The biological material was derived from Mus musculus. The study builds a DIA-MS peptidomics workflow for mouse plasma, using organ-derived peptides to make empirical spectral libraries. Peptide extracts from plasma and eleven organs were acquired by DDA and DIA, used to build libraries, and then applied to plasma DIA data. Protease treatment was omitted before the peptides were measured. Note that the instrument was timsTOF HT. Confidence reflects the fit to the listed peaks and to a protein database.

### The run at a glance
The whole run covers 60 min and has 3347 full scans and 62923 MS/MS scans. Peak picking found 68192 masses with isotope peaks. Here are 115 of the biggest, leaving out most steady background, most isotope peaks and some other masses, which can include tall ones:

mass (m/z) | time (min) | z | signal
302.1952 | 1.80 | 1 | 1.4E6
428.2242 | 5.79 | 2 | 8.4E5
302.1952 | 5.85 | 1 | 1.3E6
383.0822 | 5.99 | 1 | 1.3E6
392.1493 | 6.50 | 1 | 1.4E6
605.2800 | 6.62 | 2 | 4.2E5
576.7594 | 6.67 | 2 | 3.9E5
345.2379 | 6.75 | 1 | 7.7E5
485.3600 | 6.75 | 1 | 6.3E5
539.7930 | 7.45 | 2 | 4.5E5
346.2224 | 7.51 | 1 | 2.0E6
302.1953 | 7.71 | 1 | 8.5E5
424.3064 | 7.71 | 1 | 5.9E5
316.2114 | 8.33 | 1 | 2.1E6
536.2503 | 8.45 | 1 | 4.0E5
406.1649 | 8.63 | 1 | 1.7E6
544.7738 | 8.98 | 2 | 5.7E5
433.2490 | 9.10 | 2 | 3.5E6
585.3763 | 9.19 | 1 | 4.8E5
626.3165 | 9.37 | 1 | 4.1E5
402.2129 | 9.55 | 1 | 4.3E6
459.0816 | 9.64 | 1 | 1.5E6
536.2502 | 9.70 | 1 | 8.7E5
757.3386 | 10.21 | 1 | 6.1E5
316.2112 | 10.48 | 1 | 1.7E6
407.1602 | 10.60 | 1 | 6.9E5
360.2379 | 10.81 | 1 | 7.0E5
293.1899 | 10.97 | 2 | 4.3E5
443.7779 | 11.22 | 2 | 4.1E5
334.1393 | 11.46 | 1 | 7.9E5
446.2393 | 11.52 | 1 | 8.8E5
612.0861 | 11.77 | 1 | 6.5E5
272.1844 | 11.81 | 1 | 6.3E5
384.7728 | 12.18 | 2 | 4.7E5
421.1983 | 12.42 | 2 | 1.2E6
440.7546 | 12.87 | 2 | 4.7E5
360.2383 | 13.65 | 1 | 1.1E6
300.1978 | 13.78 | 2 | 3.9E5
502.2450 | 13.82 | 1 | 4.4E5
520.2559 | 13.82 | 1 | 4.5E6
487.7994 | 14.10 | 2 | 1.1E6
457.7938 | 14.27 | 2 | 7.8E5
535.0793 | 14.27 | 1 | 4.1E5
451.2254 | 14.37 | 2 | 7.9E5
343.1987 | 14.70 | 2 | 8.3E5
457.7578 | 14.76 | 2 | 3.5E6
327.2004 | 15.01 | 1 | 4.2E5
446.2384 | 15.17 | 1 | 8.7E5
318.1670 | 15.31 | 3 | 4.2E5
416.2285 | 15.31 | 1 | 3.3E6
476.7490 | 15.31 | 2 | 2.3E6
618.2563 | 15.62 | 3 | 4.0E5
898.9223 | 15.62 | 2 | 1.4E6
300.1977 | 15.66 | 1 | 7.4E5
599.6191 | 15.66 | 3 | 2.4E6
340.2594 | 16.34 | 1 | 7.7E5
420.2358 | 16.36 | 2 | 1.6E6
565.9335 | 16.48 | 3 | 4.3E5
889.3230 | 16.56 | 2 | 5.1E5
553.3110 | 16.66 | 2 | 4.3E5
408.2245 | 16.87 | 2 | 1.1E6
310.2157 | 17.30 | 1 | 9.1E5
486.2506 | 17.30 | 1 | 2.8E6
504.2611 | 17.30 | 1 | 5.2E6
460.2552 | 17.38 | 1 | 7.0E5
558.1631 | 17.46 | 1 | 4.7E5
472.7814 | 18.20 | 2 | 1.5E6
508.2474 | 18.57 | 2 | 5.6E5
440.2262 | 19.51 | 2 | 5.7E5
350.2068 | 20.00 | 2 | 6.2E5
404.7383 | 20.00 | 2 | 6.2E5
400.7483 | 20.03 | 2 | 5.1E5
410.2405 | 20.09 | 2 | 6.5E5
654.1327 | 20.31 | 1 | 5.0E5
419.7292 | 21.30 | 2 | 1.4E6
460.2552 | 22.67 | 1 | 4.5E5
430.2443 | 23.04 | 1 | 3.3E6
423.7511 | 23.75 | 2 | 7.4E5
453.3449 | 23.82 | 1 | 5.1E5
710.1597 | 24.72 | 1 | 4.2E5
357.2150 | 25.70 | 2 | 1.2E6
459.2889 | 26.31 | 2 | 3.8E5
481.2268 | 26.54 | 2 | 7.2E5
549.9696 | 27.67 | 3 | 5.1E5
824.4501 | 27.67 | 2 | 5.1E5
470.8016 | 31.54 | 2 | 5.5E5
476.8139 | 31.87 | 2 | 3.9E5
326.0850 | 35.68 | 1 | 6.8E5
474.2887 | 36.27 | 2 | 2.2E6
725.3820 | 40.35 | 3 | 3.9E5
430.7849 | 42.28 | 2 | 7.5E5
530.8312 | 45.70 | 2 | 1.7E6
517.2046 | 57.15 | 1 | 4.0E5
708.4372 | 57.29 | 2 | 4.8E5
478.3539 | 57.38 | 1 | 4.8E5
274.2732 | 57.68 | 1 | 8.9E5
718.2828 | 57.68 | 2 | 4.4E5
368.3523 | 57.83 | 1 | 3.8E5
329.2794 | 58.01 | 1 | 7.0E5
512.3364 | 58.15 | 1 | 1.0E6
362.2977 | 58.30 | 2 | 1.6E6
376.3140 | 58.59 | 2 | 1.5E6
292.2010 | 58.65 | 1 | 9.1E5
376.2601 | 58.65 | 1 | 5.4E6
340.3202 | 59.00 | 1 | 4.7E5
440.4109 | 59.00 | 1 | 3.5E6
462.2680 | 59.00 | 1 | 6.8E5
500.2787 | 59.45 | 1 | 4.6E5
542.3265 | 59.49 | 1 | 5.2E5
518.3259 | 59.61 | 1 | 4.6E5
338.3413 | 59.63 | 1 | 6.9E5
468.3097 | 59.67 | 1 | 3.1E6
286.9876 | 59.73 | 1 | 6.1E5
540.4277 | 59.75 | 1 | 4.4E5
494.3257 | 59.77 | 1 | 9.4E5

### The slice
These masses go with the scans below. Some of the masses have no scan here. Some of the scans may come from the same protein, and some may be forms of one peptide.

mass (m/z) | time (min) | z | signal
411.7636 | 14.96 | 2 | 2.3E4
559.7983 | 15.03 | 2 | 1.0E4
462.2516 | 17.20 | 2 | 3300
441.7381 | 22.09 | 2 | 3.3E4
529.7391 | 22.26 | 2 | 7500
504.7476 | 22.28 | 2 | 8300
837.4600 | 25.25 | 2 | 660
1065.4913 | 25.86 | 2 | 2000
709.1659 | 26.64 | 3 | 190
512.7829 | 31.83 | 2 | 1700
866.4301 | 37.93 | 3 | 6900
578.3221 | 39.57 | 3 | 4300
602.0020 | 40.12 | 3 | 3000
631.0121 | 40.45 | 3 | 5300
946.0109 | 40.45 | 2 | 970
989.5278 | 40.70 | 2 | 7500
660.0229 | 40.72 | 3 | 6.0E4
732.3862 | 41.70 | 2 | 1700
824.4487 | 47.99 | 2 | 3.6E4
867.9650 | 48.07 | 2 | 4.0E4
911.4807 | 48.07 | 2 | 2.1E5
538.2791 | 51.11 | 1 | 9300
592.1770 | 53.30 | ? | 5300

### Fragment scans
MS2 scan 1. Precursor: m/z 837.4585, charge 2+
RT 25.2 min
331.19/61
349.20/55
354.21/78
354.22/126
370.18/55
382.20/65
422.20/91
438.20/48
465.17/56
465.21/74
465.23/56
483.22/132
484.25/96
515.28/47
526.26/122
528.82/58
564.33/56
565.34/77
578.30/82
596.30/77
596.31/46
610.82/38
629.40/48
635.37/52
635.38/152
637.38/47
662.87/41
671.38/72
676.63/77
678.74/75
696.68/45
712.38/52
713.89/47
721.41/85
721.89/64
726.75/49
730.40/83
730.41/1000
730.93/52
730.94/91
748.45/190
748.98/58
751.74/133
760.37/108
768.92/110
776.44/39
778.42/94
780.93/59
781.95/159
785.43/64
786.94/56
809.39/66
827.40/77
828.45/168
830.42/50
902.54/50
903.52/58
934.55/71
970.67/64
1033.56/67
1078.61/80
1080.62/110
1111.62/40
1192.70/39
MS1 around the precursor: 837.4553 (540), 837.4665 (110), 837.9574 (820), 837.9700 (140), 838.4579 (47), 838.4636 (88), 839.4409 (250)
What each peak is: {"y15^2+": 730.41, "y7": 748.45, "p-18^2+": 828.45, "b5": 483.22, "int PGNLGS": 526.26, "b16-18^2+": 768.92, "y15-18^2+": 721.41, "b6-18": 578.30, "y11": 1078.61, "b9": 827.40, "b5-18": 465.21, "y9": 934.55, "b9-18": 809.39, "y15-17^2+": 721.89, "y3-18": 331.19, "y16^2+": 780.93, "y5": 564.33, "y3": 349.20, "y6": 635.37, "b15^2+": 713.89, "b6": 596.31}
Peptide matches: {"(+42.01)-ATPGNLGSSVLASKTKT": "almost certain, 99%"}
Protein: Phosphatidylinositol 5-phosphate 4-kinase type-2 alpha (Pip4k2a, O70172)

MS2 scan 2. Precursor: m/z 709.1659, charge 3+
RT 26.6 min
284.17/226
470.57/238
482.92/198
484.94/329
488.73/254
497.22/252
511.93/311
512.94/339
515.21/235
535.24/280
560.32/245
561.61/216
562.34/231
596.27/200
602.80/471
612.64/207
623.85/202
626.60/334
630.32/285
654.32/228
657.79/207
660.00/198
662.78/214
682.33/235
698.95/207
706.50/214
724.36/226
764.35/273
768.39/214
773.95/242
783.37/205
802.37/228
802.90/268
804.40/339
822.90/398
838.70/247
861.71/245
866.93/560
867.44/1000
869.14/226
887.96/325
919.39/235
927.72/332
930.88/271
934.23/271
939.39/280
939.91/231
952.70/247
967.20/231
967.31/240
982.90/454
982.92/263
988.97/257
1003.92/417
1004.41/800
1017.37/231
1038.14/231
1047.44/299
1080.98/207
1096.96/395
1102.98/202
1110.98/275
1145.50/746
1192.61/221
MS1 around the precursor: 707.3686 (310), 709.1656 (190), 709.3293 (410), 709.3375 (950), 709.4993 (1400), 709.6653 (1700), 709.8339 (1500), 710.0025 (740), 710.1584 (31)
What each peak is: none
Peptide matches: no confident match

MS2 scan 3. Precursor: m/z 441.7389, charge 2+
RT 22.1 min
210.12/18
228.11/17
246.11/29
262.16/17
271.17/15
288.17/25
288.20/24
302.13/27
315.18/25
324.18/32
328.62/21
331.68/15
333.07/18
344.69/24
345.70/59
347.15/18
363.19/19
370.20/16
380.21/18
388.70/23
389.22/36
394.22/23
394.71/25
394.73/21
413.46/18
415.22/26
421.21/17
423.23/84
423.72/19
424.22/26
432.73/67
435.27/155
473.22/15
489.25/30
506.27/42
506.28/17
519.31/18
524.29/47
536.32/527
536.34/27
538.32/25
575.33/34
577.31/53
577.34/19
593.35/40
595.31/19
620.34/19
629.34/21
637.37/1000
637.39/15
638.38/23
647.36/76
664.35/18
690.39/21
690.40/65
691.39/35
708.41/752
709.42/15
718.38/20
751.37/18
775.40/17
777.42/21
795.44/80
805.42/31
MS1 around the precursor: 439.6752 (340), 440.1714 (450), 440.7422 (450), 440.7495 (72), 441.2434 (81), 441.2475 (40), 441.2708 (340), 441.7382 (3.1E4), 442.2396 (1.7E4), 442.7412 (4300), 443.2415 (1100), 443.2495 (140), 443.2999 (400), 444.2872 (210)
What each peak is: {"y5": 637.37, "y6": 708.41, "y4": 536.32, "y3": 435.27, "y7": 795.44, "p-18^2+": 432.73, "y6-18^2+": 345.70, "y7-18^2+": 389.22, "y2": 288.20, "y6-18": 690.39, "y7-18": 777.42, "y5-17": 620.34, "b7": 751.37, "int TTFR": 506.28, "int ATTF": 421.21, "y2-17": 271.17}
Peptide matches: {"SSATTFRL": "almost certain, 99%"}
Protein: Complement C3 (C3, P01027)

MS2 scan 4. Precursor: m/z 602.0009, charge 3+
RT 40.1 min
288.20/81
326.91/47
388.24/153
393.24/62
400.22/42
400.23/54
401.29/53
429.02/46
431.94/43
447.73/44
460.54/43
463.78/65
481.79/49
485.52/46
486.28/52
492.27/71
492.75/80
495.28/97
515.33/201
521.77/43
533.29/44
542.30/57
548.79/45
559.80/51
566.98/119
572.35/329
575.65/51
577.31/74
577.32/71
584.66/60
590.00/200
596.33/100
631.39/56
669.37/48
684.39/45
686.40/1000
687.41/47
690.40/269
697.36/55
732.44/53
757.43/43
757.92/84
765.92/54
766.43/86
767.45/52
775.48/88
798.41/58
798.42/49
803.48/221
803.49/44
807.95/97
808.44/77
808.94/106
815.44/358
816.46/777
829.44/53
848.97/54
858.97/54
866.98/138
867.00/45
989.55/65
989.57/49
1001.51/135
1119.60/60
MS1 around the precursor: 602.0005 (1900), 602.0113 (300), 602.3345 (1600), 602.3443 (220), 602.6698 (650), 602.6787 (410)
What each peak is: {"y6": 686.40, "y13^2+": 816.46, "y7": 815.44, "y5": 572.35, "b6": 690.40, "b7": 803.48, "y4": 515.33, "y14^2+": 866.98, "y8": 1001.51, "p-17^3+": 596.33, "b8^2+": 495.28, "y13-17^2+": 807.95, "a7": 775.48, "y12^2+ 13C": 766.43, "y2": 288.20, "y8-17^2+": 492.75, "b5": 577.31, "b8": 989.55, "b7-18^2+": 393.24, "y7-17": 798.41, "int LLWE": 542.30, "y12^2+": 765.92, "y3": 401.29, "b8-18^2+": 486.28, "b9^2+": 559.80, "y6-17": 669.37, "y12-17^2+": 757.43}
Peptide matches: {"ATTFRLLWENGNLLR": "almost certain, 99%"}
Protein: Complement C3 (C3, P01027)

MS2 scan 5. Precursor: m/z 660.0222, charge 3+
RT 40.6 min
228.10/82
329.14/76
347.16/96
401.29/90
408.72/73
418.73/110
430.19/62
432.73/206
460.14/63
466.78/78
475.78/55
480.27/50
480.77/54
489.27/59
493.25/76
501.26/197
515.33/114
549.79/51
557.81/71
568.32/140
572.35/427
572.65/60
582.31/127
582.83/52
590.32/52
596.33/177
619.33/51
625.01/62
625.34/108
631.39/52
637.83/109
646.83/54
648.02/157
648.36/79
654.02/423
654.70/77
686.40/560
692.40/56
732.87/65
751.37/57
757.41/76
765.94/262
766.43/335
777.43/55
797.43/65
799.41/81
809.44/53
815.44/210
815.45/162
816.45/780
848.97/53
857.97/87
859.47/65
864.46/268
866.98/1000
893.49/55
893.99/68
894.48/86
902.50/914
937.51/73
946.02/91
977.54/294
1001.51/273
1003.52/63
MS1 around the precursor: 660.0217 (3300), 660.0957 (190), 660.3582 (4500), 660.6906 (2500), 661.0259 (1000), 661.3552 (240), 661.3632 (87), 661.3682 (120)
Relative to scan 4, the neutral mass is about 174.06 Da heavier. The peaks in common include scan 4's y4, y5, y6, y7, y8, y12^2+, y13^2+ and y14^2+. Moved by the same mass, divided by the ion's charge: that scan's b5 to 751.37 (b7 here), b6 to 864.46 (b8 here), b7 to 977.54 (b9 here), b8^2+ to 582.31 (b10^2+ here), b9^2+ to 646.83 (b11^2+ here).
What each peak is: {"y14^2+": 866.98, "y15^2+": 902.50, "y13^2+": 816.45, "y6": 686.40, "y5": 572.35, "p-18^3+": 654.02, "y12^2+ 13C": 766.43, "b9": 977.54, "y8": 1001.51, "b8": 864.46, "y12^2+": 765.94, "y7": 815.44, "b8^2+": 432.73, "y8^2+": 501.26, "b10^2+": 582.31, "y4": 515.33, "b11-18^2+": 637.83, "b4": 347.16, "y16^2+": 946.02, "y3": 401.29, "y14-18^2+": 857.97, "b3-18": 228.10, "b4-18": 329.14, "y12-17^2+": 757.41, "y16-17^2+": 937.51, "y9^2+": 557.81, "y15-17^2+": 893.99, "y7-18": 797.43, "b5-18": 430.19, "b9^2+": 489.27, "b7": 751.37, "y11^2+": 692.40, "y15-18^2+": 893.49, "b11^2+": 646.83, "b9-18^2+ 13C": 480.77, "b9-18^2+": 480.27}
Peptide matches: {"SSATTFRLLWENGNLLR": "almost certain, 99%"}
Protein: Complement C3 (C3, P01027)

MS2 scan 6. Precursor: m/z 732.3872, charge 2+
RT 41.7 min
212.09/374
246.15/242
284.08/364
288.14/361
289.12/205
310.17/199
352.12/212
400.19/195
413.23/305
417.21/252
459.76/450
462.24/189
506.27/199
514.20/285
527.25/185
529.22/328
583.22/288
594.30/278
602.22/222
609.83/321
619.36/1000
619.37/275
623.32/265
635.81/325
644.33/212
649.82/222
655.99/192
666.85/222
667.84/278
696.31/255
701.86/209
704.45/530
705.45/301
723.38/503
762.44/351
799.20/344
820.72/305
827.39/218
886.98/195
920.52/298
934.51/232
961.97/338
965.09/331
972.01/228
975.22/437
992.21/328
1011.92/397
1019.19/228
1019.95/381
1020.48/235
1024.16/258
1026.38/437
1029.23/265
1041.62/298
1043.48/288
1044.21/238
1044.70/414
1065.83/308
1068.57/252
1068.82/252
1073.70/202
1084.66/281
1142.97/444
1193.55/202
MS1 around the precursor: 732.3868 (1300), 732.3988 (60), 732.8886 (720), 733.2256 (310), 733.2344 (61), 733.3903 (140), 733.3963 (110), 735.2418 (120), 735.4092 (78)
What each peak is: {"b5": 619.36, "p-18^2+": 723.38, "b7^2+": 459.76, "y5-17": 529.22, "b10^2+": 609.83, "y4": 417.21, "y2": 246.15, "b11^2+": 666.85, "y7-18": 827.39, "b4": 506.27, "y4-17": 400.19}
Peptide matches: {"TTFRLLWENGNL": "about even, 55%"}
Protein: Complement C3 (C3, P01027), if the peptide is right

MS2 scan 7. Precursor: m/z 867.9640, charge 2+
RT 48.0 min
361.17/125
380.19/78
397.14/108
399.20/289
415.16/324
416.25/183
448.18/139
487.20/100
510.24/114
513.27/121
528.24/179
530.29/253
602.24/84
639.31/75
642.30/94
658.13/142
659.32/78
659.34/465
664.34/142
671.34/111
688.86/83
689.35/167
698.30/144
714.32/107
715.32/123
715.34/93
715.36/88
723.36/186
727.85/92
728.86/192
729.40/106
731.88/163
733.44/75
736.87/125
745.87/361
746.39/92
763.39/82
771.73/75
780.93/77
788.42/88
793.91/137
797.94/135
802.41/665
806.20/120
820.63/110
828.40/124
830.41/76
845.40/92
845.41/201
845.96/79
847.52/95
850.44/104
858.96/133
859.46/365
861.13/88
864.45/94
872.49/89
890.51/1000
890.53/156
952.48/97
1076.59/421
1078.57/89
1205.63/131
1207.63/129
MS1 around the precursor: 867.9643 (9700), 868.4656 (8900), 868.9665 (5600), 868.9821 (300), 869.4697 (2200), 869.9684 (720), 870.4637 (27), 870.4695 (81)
What each peak is: {"b8": 890.51, "b14^2+": 802.41, "y6": 659.34, "b9": 1076.59, "p-17^2+": 859.46, "b13^2+": 745.87, "int ENGN": 415.16, "y5": 530.29, "y7": 845.41, "y4": 416.25, "b6": 664.34, "b14-17^2+": 793.91, "p-18^2+": 858.96, "b10": 1205.63, "b4": 361.17, "b13-18^2+": 736.87, "y7-17": 828.40, "y5-17": 513.27, "y12-18^2+": 729.40, "y6-17": 642.30, "b8-18": 872.49, "b12^2+": 688.86}
Peptide matches: {"SATTFRLLWENGNLL": "almost certain, 99%"}
Protein: Complement C3 (C3, P01027)

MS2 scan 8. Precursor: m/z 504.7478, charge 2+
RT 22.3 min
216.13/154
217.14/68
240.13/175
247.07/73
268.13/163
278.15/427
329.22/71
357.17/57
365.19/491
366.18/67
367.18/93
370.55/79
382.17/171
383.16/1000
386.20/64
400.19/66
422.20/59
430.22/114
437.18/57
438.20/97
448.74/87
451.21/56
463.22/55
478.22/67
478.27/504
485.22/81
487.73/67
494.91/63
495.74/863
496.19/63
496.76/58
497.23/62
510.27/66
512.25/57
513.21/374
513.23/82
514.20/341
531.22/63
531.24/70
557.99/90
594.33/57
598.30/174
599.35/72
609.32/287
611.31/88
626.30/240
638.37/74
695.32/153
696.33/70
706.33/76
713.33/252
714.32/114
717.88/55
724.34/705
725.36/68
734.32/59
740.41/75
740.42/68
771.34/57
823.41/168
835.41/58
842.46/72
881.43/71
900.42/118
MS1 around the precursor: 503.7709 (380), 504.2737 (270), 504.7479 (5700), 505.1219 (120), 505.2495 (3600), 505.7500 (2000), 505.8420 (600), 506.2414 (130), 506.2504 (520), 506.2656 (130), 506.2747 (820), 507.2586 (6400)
What each peak is: {"b4-17": 383.16, "p-18^2+": 495.74, "y6": 724.34, "y4": 478.27, "y3": 365.19, "y2": 278.15, "b5-18": 513.21, "b5-17": 514.20, "y5": 609.32, "b7-18": 713.33, "b6-18": 626.30, "b4-18": 382.17, "y7": 823.41, "b3-17": 268.13, "b8^2+": 430.22, "b7-17": 714.32, "y6-18": 706.33, "int DM": 247.07, "int ISK": 329.22, "b4": 400.19, "b5": 531.22}
Peptide matches: {"QGVDMISKM": "almost certain, 99%"}
Protein: Cytoplasmic dynein 1 heavy chain 1 (Dync1h1, Q9JHU4)

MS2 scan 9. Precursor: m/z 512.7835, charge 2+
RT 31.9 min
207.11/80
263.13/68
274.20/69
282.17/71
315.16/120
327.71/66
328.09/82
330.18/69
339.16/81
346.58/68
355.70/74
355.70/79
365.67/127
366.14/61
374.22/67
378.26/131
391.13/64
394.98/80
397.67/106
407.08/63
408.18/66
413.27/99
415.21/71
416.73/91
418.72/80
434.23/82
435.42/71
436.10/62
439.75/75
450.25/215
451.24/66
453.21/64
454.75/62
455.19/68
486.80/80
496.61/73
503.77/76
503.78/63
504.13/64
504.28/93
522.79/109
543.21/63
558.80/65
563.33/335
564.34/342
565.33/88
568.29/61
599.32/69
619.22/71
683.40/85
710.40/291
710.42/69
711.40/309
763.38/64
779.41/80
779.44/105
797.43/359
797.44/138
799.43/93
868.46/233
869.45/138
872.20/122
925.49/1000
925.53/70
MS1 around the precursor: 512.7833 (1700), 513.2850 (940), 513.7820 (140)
What each peak is: {"y8": 925.49, "y6": 797.43, "y4": 563.33, "y5": 710.40, "y7": 868.46, "y3": 450.25, "b4": 315.16, "p-17^2+": 504.28, "y6-18": 779.41, "y5^2+": 355.70, "p-18^2+": 503.77, "y4^2+": 282.17}
Peptide matches: {"VGASFLQRF": "almost certain, 99%"}
Protein: Aspartate aminotransferase, mitochondrial (Got2, P05202)

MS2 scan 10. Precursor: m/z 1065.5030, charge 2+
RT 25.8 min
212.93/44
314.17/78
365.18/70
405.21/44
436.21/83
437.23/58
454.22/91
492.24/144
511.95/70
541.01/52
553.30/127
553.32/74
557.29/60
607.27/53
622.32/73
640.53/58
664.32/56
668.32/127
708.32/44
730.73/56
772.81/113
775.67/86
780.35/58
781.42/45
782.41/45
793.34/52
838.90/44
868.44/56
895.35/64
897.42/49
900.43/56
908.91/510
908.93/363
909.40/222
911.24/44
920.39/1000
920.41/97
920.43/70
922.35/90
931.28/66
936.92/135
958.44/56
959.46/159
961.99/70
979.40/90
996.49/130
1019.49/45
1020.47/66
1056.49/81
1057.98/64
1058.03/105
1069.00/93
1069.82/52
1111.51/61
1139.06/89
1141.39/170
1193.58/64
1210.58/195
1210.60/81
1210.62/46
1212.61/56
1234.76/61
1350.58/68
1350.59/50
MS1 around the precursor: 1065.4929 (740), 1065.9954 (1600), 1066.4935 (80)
What each peak is: {"y8": 920.39, "y17^2+": 908.91, "y4": 492.24, "b6": 553.30, "b7": 668.32, "p-18^2+": 1056.49, "b12": 1210.60, "b3": 314.17, "b12-17": 1193.58, "b11": 1111.51, "y14-18^2+": 780.35, "b9": 868.44, "y18^2+": 958.44, "y5": 607.27, "b8": 781.42, "y3": 405.21, "y6": 708.32}
Peptide matches: {"VDVPAADLSDQVPDTDSETR": "almost certain, 99%"}
Protein: Complement C3 (C3, P01027)

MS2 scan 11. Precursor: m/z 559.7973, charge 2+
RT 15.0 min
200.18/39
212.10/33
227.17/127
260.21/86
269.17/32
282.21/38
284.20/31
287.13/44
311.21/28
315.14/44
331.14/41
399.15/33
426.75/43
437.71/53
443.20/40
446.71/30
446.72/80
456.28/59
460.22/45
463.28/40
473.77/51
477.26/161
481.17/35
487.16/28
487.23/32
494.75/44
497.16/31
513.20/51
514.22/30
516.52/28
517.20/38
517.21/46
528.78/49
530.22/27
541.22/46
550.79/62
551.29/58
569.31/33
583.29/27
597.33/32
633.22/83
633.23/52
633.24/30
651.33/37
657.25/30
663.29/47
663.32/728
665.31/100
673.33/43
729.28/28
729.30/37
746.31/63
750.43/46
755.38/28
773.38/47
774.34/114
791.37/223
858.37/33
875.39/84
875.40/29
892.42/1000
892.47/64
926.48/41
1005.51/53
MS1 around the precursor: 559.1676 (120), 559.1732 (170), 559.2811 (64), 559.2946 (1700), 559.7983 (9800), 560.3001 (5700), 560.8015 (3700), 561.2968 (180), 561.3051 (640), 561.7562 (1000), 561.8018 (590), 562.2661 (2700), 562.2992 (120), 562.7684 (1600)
What each peak is: {"y8": 892.42, "y6": 663.32, "y7": 791.37, "y4": 477.26, "b2": 227.17, "y7-17": 774.34, "y8-17": 875.39, "y8^2+": 446.72, "p-18^2+": 550.79, "b4": 456.28, "p-17^2+": 551.29, "y8-18^2+": 437.71, "y9": 1005.51, "y4-17": 460.22, "y9-17^2+": 494.75, "int NCI": 331.14}
Peptide matches: {"LITQGENCIK": "almost certain, 99%"}
Protein: Complement C3 (C3, P01027)

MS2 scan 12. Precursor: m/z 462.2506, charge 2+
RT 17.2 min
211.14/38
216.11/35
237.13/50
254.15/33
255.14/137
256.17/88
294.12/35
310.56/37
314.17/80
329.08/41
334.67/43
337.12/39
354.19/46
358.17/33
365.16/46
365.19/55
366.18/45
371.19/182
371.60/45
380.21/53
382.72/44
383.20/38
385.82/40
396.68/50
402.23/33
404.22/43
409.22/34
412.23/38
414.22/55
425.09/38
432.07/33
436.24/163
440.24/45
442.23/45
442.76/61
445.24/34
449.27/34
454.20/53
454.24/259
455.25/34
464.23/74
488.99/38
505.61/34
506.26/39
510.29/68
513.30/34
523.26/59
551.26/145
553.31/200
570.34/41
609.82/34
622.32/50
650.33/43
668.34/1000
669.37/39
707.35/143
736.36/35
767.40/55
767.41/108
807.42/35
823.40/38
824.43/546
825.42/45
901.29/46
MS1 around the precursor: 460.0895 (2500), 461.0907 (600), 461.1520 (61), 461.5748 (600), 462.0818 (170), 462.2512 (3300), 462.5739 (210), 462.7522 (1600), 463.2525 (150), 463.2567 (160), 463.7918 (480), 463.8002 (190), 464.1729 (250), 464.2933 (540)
What each peak is: {"y6": 668.34, "y8": 824.43, "y4": 454.24, "y5": 553.31, "b4": 371.19, "y2": 255.14, "b3": 256.17, "int VDV": 314.17, "y3-18": 365.19, "y7": 767.40, "y2-18": 237.13, "y3-17": 366.18, "y6-18": 650.33, "y6^2+": 334.67, "y3": 383.20}
Peptide matches: {"VGVDVAQHV": "almost certain, 99%"}
Protein: Trifunctional enzyme subunit alpha, mitochondrial (Hadha, Q8BMS1)

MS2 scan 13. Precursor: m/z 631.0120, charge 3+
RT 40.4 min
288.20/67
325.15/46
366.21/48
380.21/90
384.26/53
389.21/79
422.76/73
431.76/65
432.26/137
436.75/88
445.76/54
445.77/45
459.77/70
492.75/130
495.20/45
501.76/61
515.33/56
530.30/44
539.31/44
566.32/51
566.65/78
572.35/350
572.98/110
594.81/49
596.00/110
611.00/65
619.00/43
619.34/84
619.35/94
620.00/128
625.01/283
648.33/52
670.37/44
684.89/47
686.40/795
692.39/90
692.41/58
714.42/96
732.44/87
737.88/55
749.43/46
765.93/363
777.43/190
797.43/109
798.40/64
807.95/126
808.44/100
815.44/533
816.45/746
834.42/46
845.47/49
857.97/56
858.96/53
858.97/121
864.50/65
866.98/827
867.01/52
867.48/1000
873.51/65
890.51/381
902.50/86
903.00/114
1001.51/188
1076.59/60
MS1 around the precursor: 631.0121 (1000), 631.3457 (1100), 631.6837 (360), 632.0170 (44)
Against scan 5, this peptide measures about 87.03 Da lighter. Shared peaks include that scan's y6, y7, y8, y11^2+, y12^2+, y13^2+, y14^2+ and y15^2+. Moved by the same mass, divided by the ion's charge: that scan's b8 to 777.43 (b7 here), b8^2+ to 389.21 (b7^2+ here), b9 to 890.51 (b8 here), b9^2+ to 445.76 (b8^2+ here).
What each peak is: {"y14^2+ 13C": 867.48, "y14^2+": 866.98, "y6": 686.40, "y13^2+": 816.45, "y7": 815.44, "b8": 890.51, "y12^2+": 765.93, "y5": 572.35, "p-18^3+": 625.01, "b7": 777.43, "y8": 1001.51, "y8-17^2+": 492.75, "y13-17^2+": 807.95, "y15^2+ 13C": 903.00, "y7-18": 797.43, "y11^2+": 692.39, "b7-18^2+": 380.21, "b8-18^2+": 436.75, "y15^2+": 902.50, "b7^2+": 389.21, "y2": 288.20, "y7-17": 798.40, "b9": 1076.59, "y14-18^2+": 857.97, "y4": 515.33, "b8^2+": 445.76, "y3-17": 384.26, "b15^2+": 858.96, "b10-17^2+": 594.81, "a7": 749.43}
Peptide matches: {"SATTFRLLWENGNLLR": "almost certain, 99%"}
Protein: Complement C3 (C3, P01027)

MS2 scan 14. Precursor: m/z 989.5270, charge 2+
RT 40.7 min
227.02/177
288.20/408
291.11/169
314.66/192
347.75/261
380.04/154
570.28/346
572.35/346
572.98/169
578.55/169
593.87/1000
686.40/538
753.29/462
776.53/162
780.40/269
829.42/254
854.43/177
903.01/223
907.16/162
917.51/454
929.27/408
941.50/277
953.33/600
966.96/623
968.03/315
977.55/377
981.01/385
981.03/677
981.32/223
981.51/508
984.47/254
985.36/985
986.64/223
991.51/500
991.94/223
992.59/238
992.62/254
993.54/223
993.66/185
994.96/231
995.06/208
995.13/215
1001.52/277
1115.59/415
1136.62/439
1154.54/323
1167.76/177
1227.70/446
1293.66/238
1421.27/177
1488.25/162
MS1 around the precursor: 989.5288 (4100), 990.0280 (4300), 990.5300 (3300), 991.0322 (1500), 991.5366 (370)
Same neutral mass as scan 5, in a different charge state and at about the same time. Shared peaks include scan 5's b9, y5, y6 and y8.
What each peak is: {"y6": 686.40, "p-17^2+ 13C": 981.51, "y10": 1227.70, "y2": 288.20, "p-17^2+": 981.01, "b9": 977.55, "y5": 572.35, "y8": 1001.52, "b14-18^2+": 780.40}
Peptide matches: {"SSATTFRLLWENGNLLR": "highly likely, 90%"}
Protein: Complement C3 (C3, P01027)

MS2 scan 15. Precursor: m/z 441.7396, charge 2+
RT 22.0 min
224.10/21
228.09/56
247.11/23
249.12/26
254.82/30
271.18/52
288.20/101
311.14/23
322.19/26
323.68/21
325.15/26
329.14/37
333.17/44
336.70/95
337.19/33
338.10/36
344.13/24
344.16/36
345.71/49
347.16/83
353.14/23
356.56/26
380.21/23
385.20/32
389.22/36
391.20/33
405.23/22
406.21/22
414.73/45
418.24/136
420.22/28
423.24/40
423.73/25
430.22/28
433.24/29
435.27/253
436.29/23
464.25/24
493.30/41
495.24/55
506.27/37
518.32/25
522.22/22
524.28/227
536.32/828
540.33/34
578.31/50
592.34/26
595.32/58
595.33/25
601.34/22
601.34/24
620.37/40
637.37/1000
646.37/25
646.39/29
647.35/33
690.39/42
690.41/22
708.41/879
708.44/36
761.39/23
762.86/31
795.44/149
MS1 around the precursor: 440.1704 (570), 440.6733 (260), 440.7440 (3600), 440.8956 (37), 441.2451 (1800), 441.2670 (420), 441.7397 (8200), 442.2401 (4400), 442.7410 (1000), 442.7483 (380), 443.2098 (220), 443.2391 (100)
Same precursor as scan 3 and at about the same time. The peaks in common include scan 3's y2, y3, y4, y5, y6 and y7.
What each peak is: {"y5": 637.37, "y6": 708.41, "y4": 536.32, "y3": 435.27, "y7": 795.44, "y3-17": 418.24, "y2": 288.20, "b4": 347.16, "y2-17": 271.18, "y6-18": 690.39, "int TTFR": 506.27, "y7-18^2+": 389.22, "int TFR": 405.23}
Peptide matches: {"SSATTFRL": "almost certain, 99%"}
Protein: Complement C3 (C3, P01027)

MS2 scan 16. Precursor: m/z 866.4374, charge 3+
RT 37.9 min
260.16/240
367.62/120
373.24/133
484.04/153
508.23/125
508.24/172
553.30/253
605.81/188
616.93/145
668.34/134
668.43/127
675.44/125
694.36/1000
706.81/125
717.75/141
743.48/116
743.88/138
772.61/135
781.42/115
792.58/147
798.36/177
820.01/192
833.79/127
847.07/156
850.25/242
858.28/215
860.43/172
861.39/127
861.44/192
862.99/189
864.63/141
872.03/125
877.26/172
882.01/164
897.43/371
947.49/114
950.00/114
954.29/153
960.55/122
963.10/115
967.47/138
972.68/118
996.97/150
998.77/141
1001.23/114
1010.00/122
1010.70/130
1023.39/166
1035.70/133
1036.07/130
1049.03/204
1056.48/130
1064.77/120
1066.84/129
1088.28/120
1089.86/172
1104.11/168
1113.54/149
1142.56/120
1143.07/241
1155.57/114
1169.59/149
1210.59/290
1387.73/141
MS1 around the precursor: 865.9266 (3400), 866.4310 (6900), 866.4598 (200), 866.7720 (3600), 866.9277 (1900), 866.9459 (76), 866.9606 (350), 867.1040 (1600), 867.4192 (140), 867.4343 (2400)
Compared with scan 10, the neutral mass is about 467.30 Da heavier. The peaks in common include that scan's b6, b8 and b12. Moved by the same mass, divided by the ion's charge: that scan's y17^2+ to 1142.56 (y21^2+ here).
What each peak is: {"y12^2+": 694.36, "b12": 1210.59, "b6": 553.30, "y21^2+ 13C": 1143.07, "y2": 260.16, "p-18^3+": 860.43, "b22^2+": 1169.59, "y12": 1387.73, "y13^2+": 743.88, "b7": 668.34, "y3": 373.24, "b20^2+": 1056.48, "y21^2+": 1142.56, "y6": 743.48, "b8": 781.42}
Peptide matches: {"VDVPAADLSDQVPDTDSETRIILQ": "highly likely, 90%"}
Protein: Complement C3 (C3, P01027)

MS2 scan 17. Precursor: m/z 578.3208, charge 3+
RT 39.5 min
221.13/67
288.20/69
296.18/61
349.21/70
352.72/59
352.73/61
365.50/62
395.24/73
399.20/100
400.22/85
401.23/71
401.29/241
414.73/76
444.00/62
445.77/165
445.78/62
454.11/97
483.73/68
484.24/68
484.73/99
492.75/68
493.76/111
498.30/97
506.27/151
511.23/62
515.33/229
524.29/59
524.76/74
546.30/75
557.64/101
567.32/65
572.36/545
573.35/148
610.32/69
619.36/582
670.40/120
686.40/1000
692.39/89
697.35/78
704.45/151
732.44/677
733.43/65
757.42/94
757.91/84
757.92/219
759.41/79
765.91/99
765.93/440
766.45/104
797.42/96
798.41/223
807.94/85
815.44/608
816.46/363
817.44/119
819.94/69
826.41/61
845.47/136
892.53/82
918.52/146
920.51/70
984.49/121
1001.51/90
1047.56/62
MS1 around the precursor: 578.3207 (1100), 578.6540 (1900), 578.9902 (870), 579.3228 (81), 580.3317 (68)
Against scan 4, this peptide measures about 71.04 Da lighter. The peaks in common include scan 4's y3, y4, y5, y6, y7, y8, y12^2+ and y13^2+. Moved by the same mass, divided by the ion's charge: that scan's b5 to 506.27 (b4 here), b6 to 619.36 (b5 here), b7 to 732.44 (b6 here), b8 to 918.52 (b7 here), b9^2+ to 524.29 (b8^2+ here).
What each peak is: {"y6": 686.40, "b6": 732.44, "y7": 815.44, "b5": 619.36, "y5": 572.36, "y12^2+": 765.93, "y13^2+": 816.46, "y3": 401.29, "y4": 515.33, "y7-17": 798.41, "b4": 506.27, "a6": 704.45, "b7": 918.52, "y8-17": 984.49, "int NGNL": 399.20, "y4-17": 498.30, "y7-18": 797.42, "y12-17^2+": 757.42, "y8": 1001.51, "y11^2+": 692.39, "y13-17^2+": 807.94, "y2": 288.20, "y8-17^2+": 492.75, "b8": 1047.56, "b8^2+": 524.29}
Peptide matches: {"TTFRLLWENGNLLR": "almost certain, 99%"}
Protein: Complement C3 (C3, P01027)

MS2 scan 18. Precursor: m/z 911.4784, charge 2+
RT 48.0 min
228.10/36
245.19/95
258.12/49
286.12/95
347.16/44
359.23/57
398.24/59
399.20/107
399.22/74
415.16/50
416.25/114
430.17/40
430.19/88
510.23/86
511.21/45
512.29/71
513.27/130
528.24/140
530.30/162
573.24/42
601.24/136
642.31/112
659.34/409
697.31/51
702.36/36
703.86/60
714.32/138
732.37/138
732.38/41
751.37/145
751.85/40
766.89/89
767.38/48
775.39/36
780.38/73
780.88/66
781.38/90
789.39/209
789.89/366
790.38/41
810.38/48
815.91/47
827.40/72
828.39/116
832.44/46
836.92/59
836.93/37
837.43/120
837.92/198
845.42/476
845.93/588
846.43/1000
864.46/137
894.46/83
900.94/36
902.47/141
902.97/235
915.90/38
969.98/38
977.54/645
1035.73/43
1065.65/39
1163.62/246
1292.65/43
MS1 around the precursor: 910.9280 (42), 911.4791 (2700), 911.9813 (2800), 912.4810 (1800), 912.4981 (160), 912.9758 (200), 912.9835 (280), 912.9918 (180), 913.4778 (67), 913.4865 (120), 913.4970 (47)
Compared with scan 7, this peptide measures about 87.03 Da heavier. The peaks in common include scan 7's y4, y5, y6 and y7. Moved by the same mass, divided by the ion's charge: scan 7's b6 to 751.37 (b7 here), b8 to 977.54 (b9 here), b9 to 1163.62 (b10 here), b10 to 1292.65 (b11 here), b12^2+ to 732.37 (b13^2+ here).
What each peak is: {"b15^2+ 13C": 846.43, "b9": 977.54, "b15^2+": 845.93, "y7": 845.42, "y6": 659.34, "b14^2+ 13C": 789.89, "b10": 1163.62, "p-17^2+": 902.97, "b14^2+": 789.39, "b15-17^2+ 13C": 837.92, "y5": 530.30, "b7": 751.37, "p-18^2+": 902.47, "b13^2+": 732.37, "b8": 864.46, "y5-17": 513.27, "b15-17^2+": 837.43, "y7-17": 828.39, "y4": 416.25, "y6-17": 642.31, "int NGNL": 399.20, "int NGN": 286.12, "y2": 245.19, "b14-17^2+ 13C": 781.38, "b5-18": 430.19, "y4-17": 399.22, "b14-18^2+": 780.38, "y7-18": 827.40, "b14-17^2+": 780.88, "b12^2+": 703.86, "y4-18": 398.24, "b15-18^2+": 836.92, "y3": 359.23, "int ENGN": 415.16, "b4": 347.16, "b11": 1292.65, "int WEN": 430.17, "b3-18": 228.10}
Peptide matches: {"SSATTFRLLWENGNLL": "almost certain, 99%"}
Protein: Complement C3 (C3, P01027)

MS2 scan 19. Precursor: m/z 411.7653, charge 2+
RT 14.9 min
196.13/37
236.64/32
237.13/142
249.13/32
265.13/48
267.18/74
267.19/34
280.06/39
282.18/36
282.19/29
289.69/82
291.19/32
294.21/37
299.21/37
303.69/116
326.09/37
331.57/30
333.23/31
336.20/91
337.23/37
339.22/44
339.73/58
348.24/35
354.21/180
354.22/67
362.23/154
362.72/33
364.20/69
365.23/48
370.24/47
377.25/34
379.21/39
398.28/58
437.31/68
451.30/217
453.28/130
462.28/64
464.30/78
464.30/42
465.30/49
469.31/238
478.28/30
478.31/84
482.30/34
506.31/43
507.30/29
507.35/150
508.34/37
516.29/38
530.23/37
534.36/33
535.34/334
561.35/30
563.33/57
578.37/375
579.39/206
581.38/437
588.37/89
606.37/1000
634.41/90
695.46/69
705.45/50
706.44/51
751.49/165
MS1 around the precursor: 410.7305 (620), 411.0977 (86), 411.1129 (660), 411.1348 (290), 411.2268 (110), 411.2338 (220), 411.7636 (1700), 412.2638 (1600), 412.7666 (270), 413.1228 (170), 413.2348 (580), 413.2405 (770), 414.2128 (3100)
What each peak is: {"b6": 606.37, "y5": 581.38, "a6": 578.37, "b5": 469.31, "b5-18": 451.30, "y3": 354.21, "y7": 751.49, "int VH": 237.13, "y4": 453.28, "b6^2+": 303.69, "y3-18": 336.20, "b6-18": 588.37, "int IKVH": 478.31, "int KVHV": 464.30, "int GIKV": 398.28, "b7": 705.45, "int KVH": 365.23, "b4": 370.24, "y6-17^2+": 339.22, "y5^2+": 291.19}
Peptide matches: {"AGIKVHVV": "almost certain, 99%"}
Protein: NFX1-type zinc finger-containing protein 1 (Znfx1, Q8R151)

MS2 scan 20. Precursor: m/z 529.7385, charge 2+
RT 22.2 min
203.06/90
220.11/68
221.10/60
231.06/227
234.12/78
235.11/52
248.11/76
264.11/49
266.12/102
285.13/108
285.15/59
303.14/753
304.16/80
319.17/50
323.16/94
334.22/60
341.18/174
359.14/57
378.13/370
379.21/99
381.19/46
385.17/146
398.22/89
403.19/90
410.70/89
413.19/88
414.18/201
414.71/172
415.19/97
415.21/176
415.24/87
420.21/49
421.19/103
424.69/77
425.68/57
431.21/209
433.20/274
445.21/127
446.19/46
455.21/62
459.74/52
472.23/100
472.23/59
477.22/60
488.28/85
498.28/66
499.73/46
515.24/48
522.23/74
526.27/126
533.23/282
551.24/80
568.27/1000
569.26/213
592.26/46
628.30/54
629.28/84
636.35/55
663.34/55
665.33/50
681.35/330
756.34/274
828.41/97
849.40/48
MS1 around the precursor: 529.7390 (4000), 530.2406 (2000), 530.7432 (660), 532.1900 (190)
What each peak is: {"y4": 568.27, "y2": 303.14, "b3": 378.13, "y5": 681.35, "b6": 756.34, "b2": 231.06, "y3": 431.21, "y3-17": 414.18, "y6^2+ 13C": 415.21, "y5^2+": 341.18, "y6^2+": 414.71, "int FIHQ": 526.27, "y2-18": 285.13, "y7^2+": 472.23, "int IHQ": 379.21, "y6": 828.41, "a2": 203.06, "y4-17": 551.24}
Peptide matches: {"DDFIHQHF": "almost certain, 99%"}
Protein: Kelch-like protein 7 (Klhl7, Q8BUL5)

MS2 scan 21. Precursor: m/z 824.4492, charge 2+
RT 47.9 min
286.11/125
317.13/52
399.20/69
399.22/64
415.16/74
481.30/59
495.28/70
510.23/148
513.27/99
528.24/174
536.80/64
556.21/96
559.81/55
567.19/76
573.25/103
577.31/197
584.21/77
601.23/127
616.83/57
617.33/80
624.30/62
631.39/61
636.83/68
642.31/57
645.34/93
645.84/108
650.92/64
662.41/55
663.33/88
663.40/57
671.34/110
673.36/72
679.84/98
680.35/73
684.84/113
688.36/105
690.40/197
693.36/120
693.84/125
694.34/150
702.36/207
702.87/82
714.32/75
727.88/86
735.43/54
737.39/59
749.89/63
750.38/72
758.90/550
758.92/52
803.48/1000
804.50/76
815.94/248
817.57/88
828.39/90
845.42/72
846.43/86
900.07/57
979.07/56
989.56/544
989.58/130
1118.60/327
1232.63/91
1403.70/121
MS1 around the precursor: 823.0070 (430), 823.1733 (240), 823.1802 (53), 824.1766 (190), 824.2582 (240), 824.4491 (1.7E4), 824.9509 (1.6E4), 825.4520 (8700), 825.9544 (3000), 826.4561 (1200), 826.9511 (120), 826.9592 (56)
Against scan 7, this peptide measures about 87.03 Da lighter. The peaks in common include that scan's y7. Moved by the same mass, divided by the ion's charge: scan 7's b6 to 577.31 (b5 here), b8 to 803.48 (b7 here), b9 to 989.56 (b8 here), b10 to 1118.60 (b9 here), b12^2+ to 645.34 (b11^2+ here).
What each peak is: {"b7": 803.48, "b13^2+": 758.90, "b8": 989.56, "b9": 1118.60, "p-17^2+": 815.94, "b12^2+": 702.36, "b6": 690.40, "b5": 577.31, "b12-17^2+ 13C": 694.34, "int NGN": 286.11, "b12-17^2+": 693.84, "b12": 1403.70, "b12-18^2+": 693.36, "b11^2+ 13C": 645.84, "y5-17": 513.27, "b11^2+": 645.34, "b10": 1232.63, "y7-17": 828.39, "b10^2+ 13C": 617.33, "int ENGN": 415.16, "b13-17^2+": 750.38, "b6-17": 673.36, "y7": 845.42, "b8^2+": 495.28, "int NGNL": 399.20, "b11-17^2+": 636.83, "y4-17": 399.22, "b13-18^2+": 749.89, "y6-17": 642.31, "b10^2+": 616.83, "b9^2+": 559.81}
Peptide matches: {"ATTFRLLWENGNLL": "almost certain, 99%"}
Protein: Complement C3 (C3, P01027)

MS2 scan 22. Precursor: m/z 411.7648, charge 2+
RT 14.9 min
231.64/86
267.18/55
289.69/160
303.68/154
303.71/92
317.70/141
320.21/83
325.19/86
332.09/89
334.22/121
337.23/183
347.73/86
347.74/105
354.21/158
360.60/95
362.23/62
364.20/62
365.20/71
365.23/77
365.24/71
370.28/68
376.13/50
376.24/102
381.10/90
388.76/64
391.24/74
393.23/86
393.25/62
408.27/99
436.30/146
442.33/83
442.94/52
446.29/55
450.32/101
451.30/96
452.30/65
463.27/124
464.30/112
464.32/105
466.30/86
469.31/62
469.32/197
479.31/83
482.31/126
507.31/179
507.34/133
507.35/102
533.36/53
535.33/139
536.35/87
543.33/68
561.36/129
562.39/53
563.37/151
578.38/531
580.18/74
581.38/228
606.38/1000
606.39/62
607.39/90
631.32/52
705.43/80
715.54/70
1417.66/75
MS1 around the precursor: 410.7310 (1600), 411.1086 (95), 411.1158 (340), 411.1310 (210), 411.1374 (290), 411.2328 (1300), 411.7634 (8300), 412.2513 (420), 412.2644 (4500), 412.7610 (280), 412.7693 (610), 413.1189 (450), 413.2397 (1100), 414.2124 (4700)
Same precursor as scan 19 and at about the same time. Shared peaks include that scan's b5, b6, b6^2+, y3 and y5.
What each peak is: {"b6": 606.38, "y5": 581.38, "b5": 469.32, "y3": 354.21, "b6^2+": 303.68, "int KVHV": 464.30, "y7^2+": 376.24, "b5-18": 451.30, "y6^2+": 347.73, "b7": 705.43, "int KVH": 365.23}
Peptide matches: {"AGIKVHVV": "almost certain, 99%"}
Protein: NFX1-type zinc finger-containing protein 1 (Znfx1, Q8R151)

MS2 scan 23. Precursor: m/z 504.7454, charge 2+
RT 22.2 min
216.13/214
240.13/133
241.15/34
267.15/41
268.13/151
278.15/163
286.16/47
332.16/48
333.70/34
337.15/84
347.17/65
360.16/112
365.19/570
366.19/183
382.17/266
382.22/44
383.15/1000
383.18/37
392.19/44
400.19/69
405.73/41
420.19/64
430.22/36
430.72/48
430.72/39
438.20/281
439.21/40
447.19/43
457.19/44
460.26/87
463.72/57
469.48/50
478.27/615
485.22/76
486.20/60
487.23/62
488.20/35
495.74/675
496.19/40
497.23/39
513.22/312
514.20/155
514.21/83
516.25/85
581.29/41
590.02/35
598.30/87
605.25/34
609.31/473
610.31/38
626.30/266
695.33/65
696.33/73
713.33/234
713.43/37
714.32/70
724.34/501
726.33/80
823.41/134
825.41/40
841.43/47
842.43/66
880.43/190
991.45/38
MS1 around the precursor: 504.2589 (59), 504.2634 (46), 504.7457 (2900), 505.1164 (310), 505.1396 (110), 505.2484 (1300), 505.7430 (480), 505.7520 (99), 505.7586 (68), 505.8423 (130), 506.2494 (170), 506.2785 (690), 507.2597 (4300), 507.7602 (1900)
Same precursor as scan 8 and at about the same time. The peaks in common include that scan's b4, b8^2+, y2, y3, y4, y5, y6 and y7.
What each peak is: {"b4-17": 383.15, "p-18^2+": 495.74, "y4": 478.27, "y3": 365.19, "y6": 724.34, "y5": 609.31, "b5-18": 513.22, "b4-18": 382.17, "b6-18": 626.30, "b7-18": 713.33, "int SK": 216.13, "y8": 880.43, "y2": 278.15, "b5-17": 514.20, "b3-17": 268.13, "y7": 823.41, "int DMI": 360.16, "y4-18": 460.26, "b7-17": 714.32, "b4": 400.19, "y3-18": 347.17, "int MIS": 332.16, "b8-18": 841.43, "int DMIS": 447.19, "b3-18": 267.15, "b8^2+ 13C": 430.72, "b8^2+": 430.22}
Peptide matches: {"QGVDMISKM": "almost certain, 99%"}
Protein: Cytoplasmic dynein 1 heavy chain 1 (Dync1h1, Q9JHU4)

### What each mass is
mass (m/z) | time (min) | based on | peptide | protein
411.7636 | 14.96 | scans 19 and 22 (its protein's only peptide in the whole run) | AGIKVHVV | Znfx1 (rests on one peptide)
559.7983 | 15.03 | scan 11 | LITQGENCIK | C3
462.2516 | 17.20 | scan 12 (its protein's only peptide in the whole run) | VGVDVAQHV | Hadha (rests on one peptide)
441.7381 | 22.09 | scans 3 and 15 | SSATTFRL | C3
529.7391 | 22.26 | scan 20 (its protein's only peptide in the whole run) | DDFIHQHF | Klhl7 (rests on one peptide)
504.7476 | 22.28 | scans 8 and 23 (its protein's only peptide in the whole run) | QGVDMISKM | Dync1h1 (rests on one peptide)
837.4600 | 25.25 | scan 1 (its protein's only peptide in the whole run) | (+42.01)-ATPGNLGSSVLASKTKT | Pip4k2a (rests on one peptide)
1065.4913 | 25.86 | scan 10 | VDVPAADLSDQVPDTDSETR | C3
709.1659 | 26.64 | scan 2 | unlabelled | -
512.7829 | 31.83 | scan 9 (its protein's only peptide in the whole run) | VGASFLQRF | Got2 (rests on one peptide)
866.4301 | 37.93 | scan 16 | VDVPAADLSDQVPDTDSETRIILQ | C3
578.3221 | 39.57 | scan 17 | TTFRLLWENGNLLR | C3
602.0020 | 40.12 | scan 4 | ATTFRLLWENGNLLR | C3
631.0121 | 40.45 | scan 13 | SATTFRLLWENGNLLR | C3
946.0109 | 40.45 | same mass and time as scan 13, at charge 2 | SATTFRLLWENGNLLR | C3
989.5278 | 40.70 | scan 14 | SSATTFRLLWENGNLLR | C3
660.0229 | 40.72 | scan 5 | SSATTFRLLWENGNLLR | C3
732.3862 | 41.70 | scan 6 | TTFRLLWENGNL (uncertain) | C3, if the peptide is right
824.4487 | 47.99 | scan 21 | ATTFRLLWENGNLL | C3
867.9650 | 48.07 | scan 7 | SATTFRLLWENGNLL | C3
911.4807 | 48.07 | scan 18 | SSATTFRLLWENGNLL | C3
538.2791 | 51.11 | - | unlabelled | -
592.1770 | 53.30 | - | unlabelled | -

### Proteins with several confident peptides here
- Scans 3, 4, 5, 7, 10, 11, 13, 14, 15, 16, 17, 18 and 21: 11 peptides of Complement C3 (C3, P01027). These scans cover residues 713-722, 960-983 and 1304-1320 of its 1663 residues. Scan 6 may belong here too.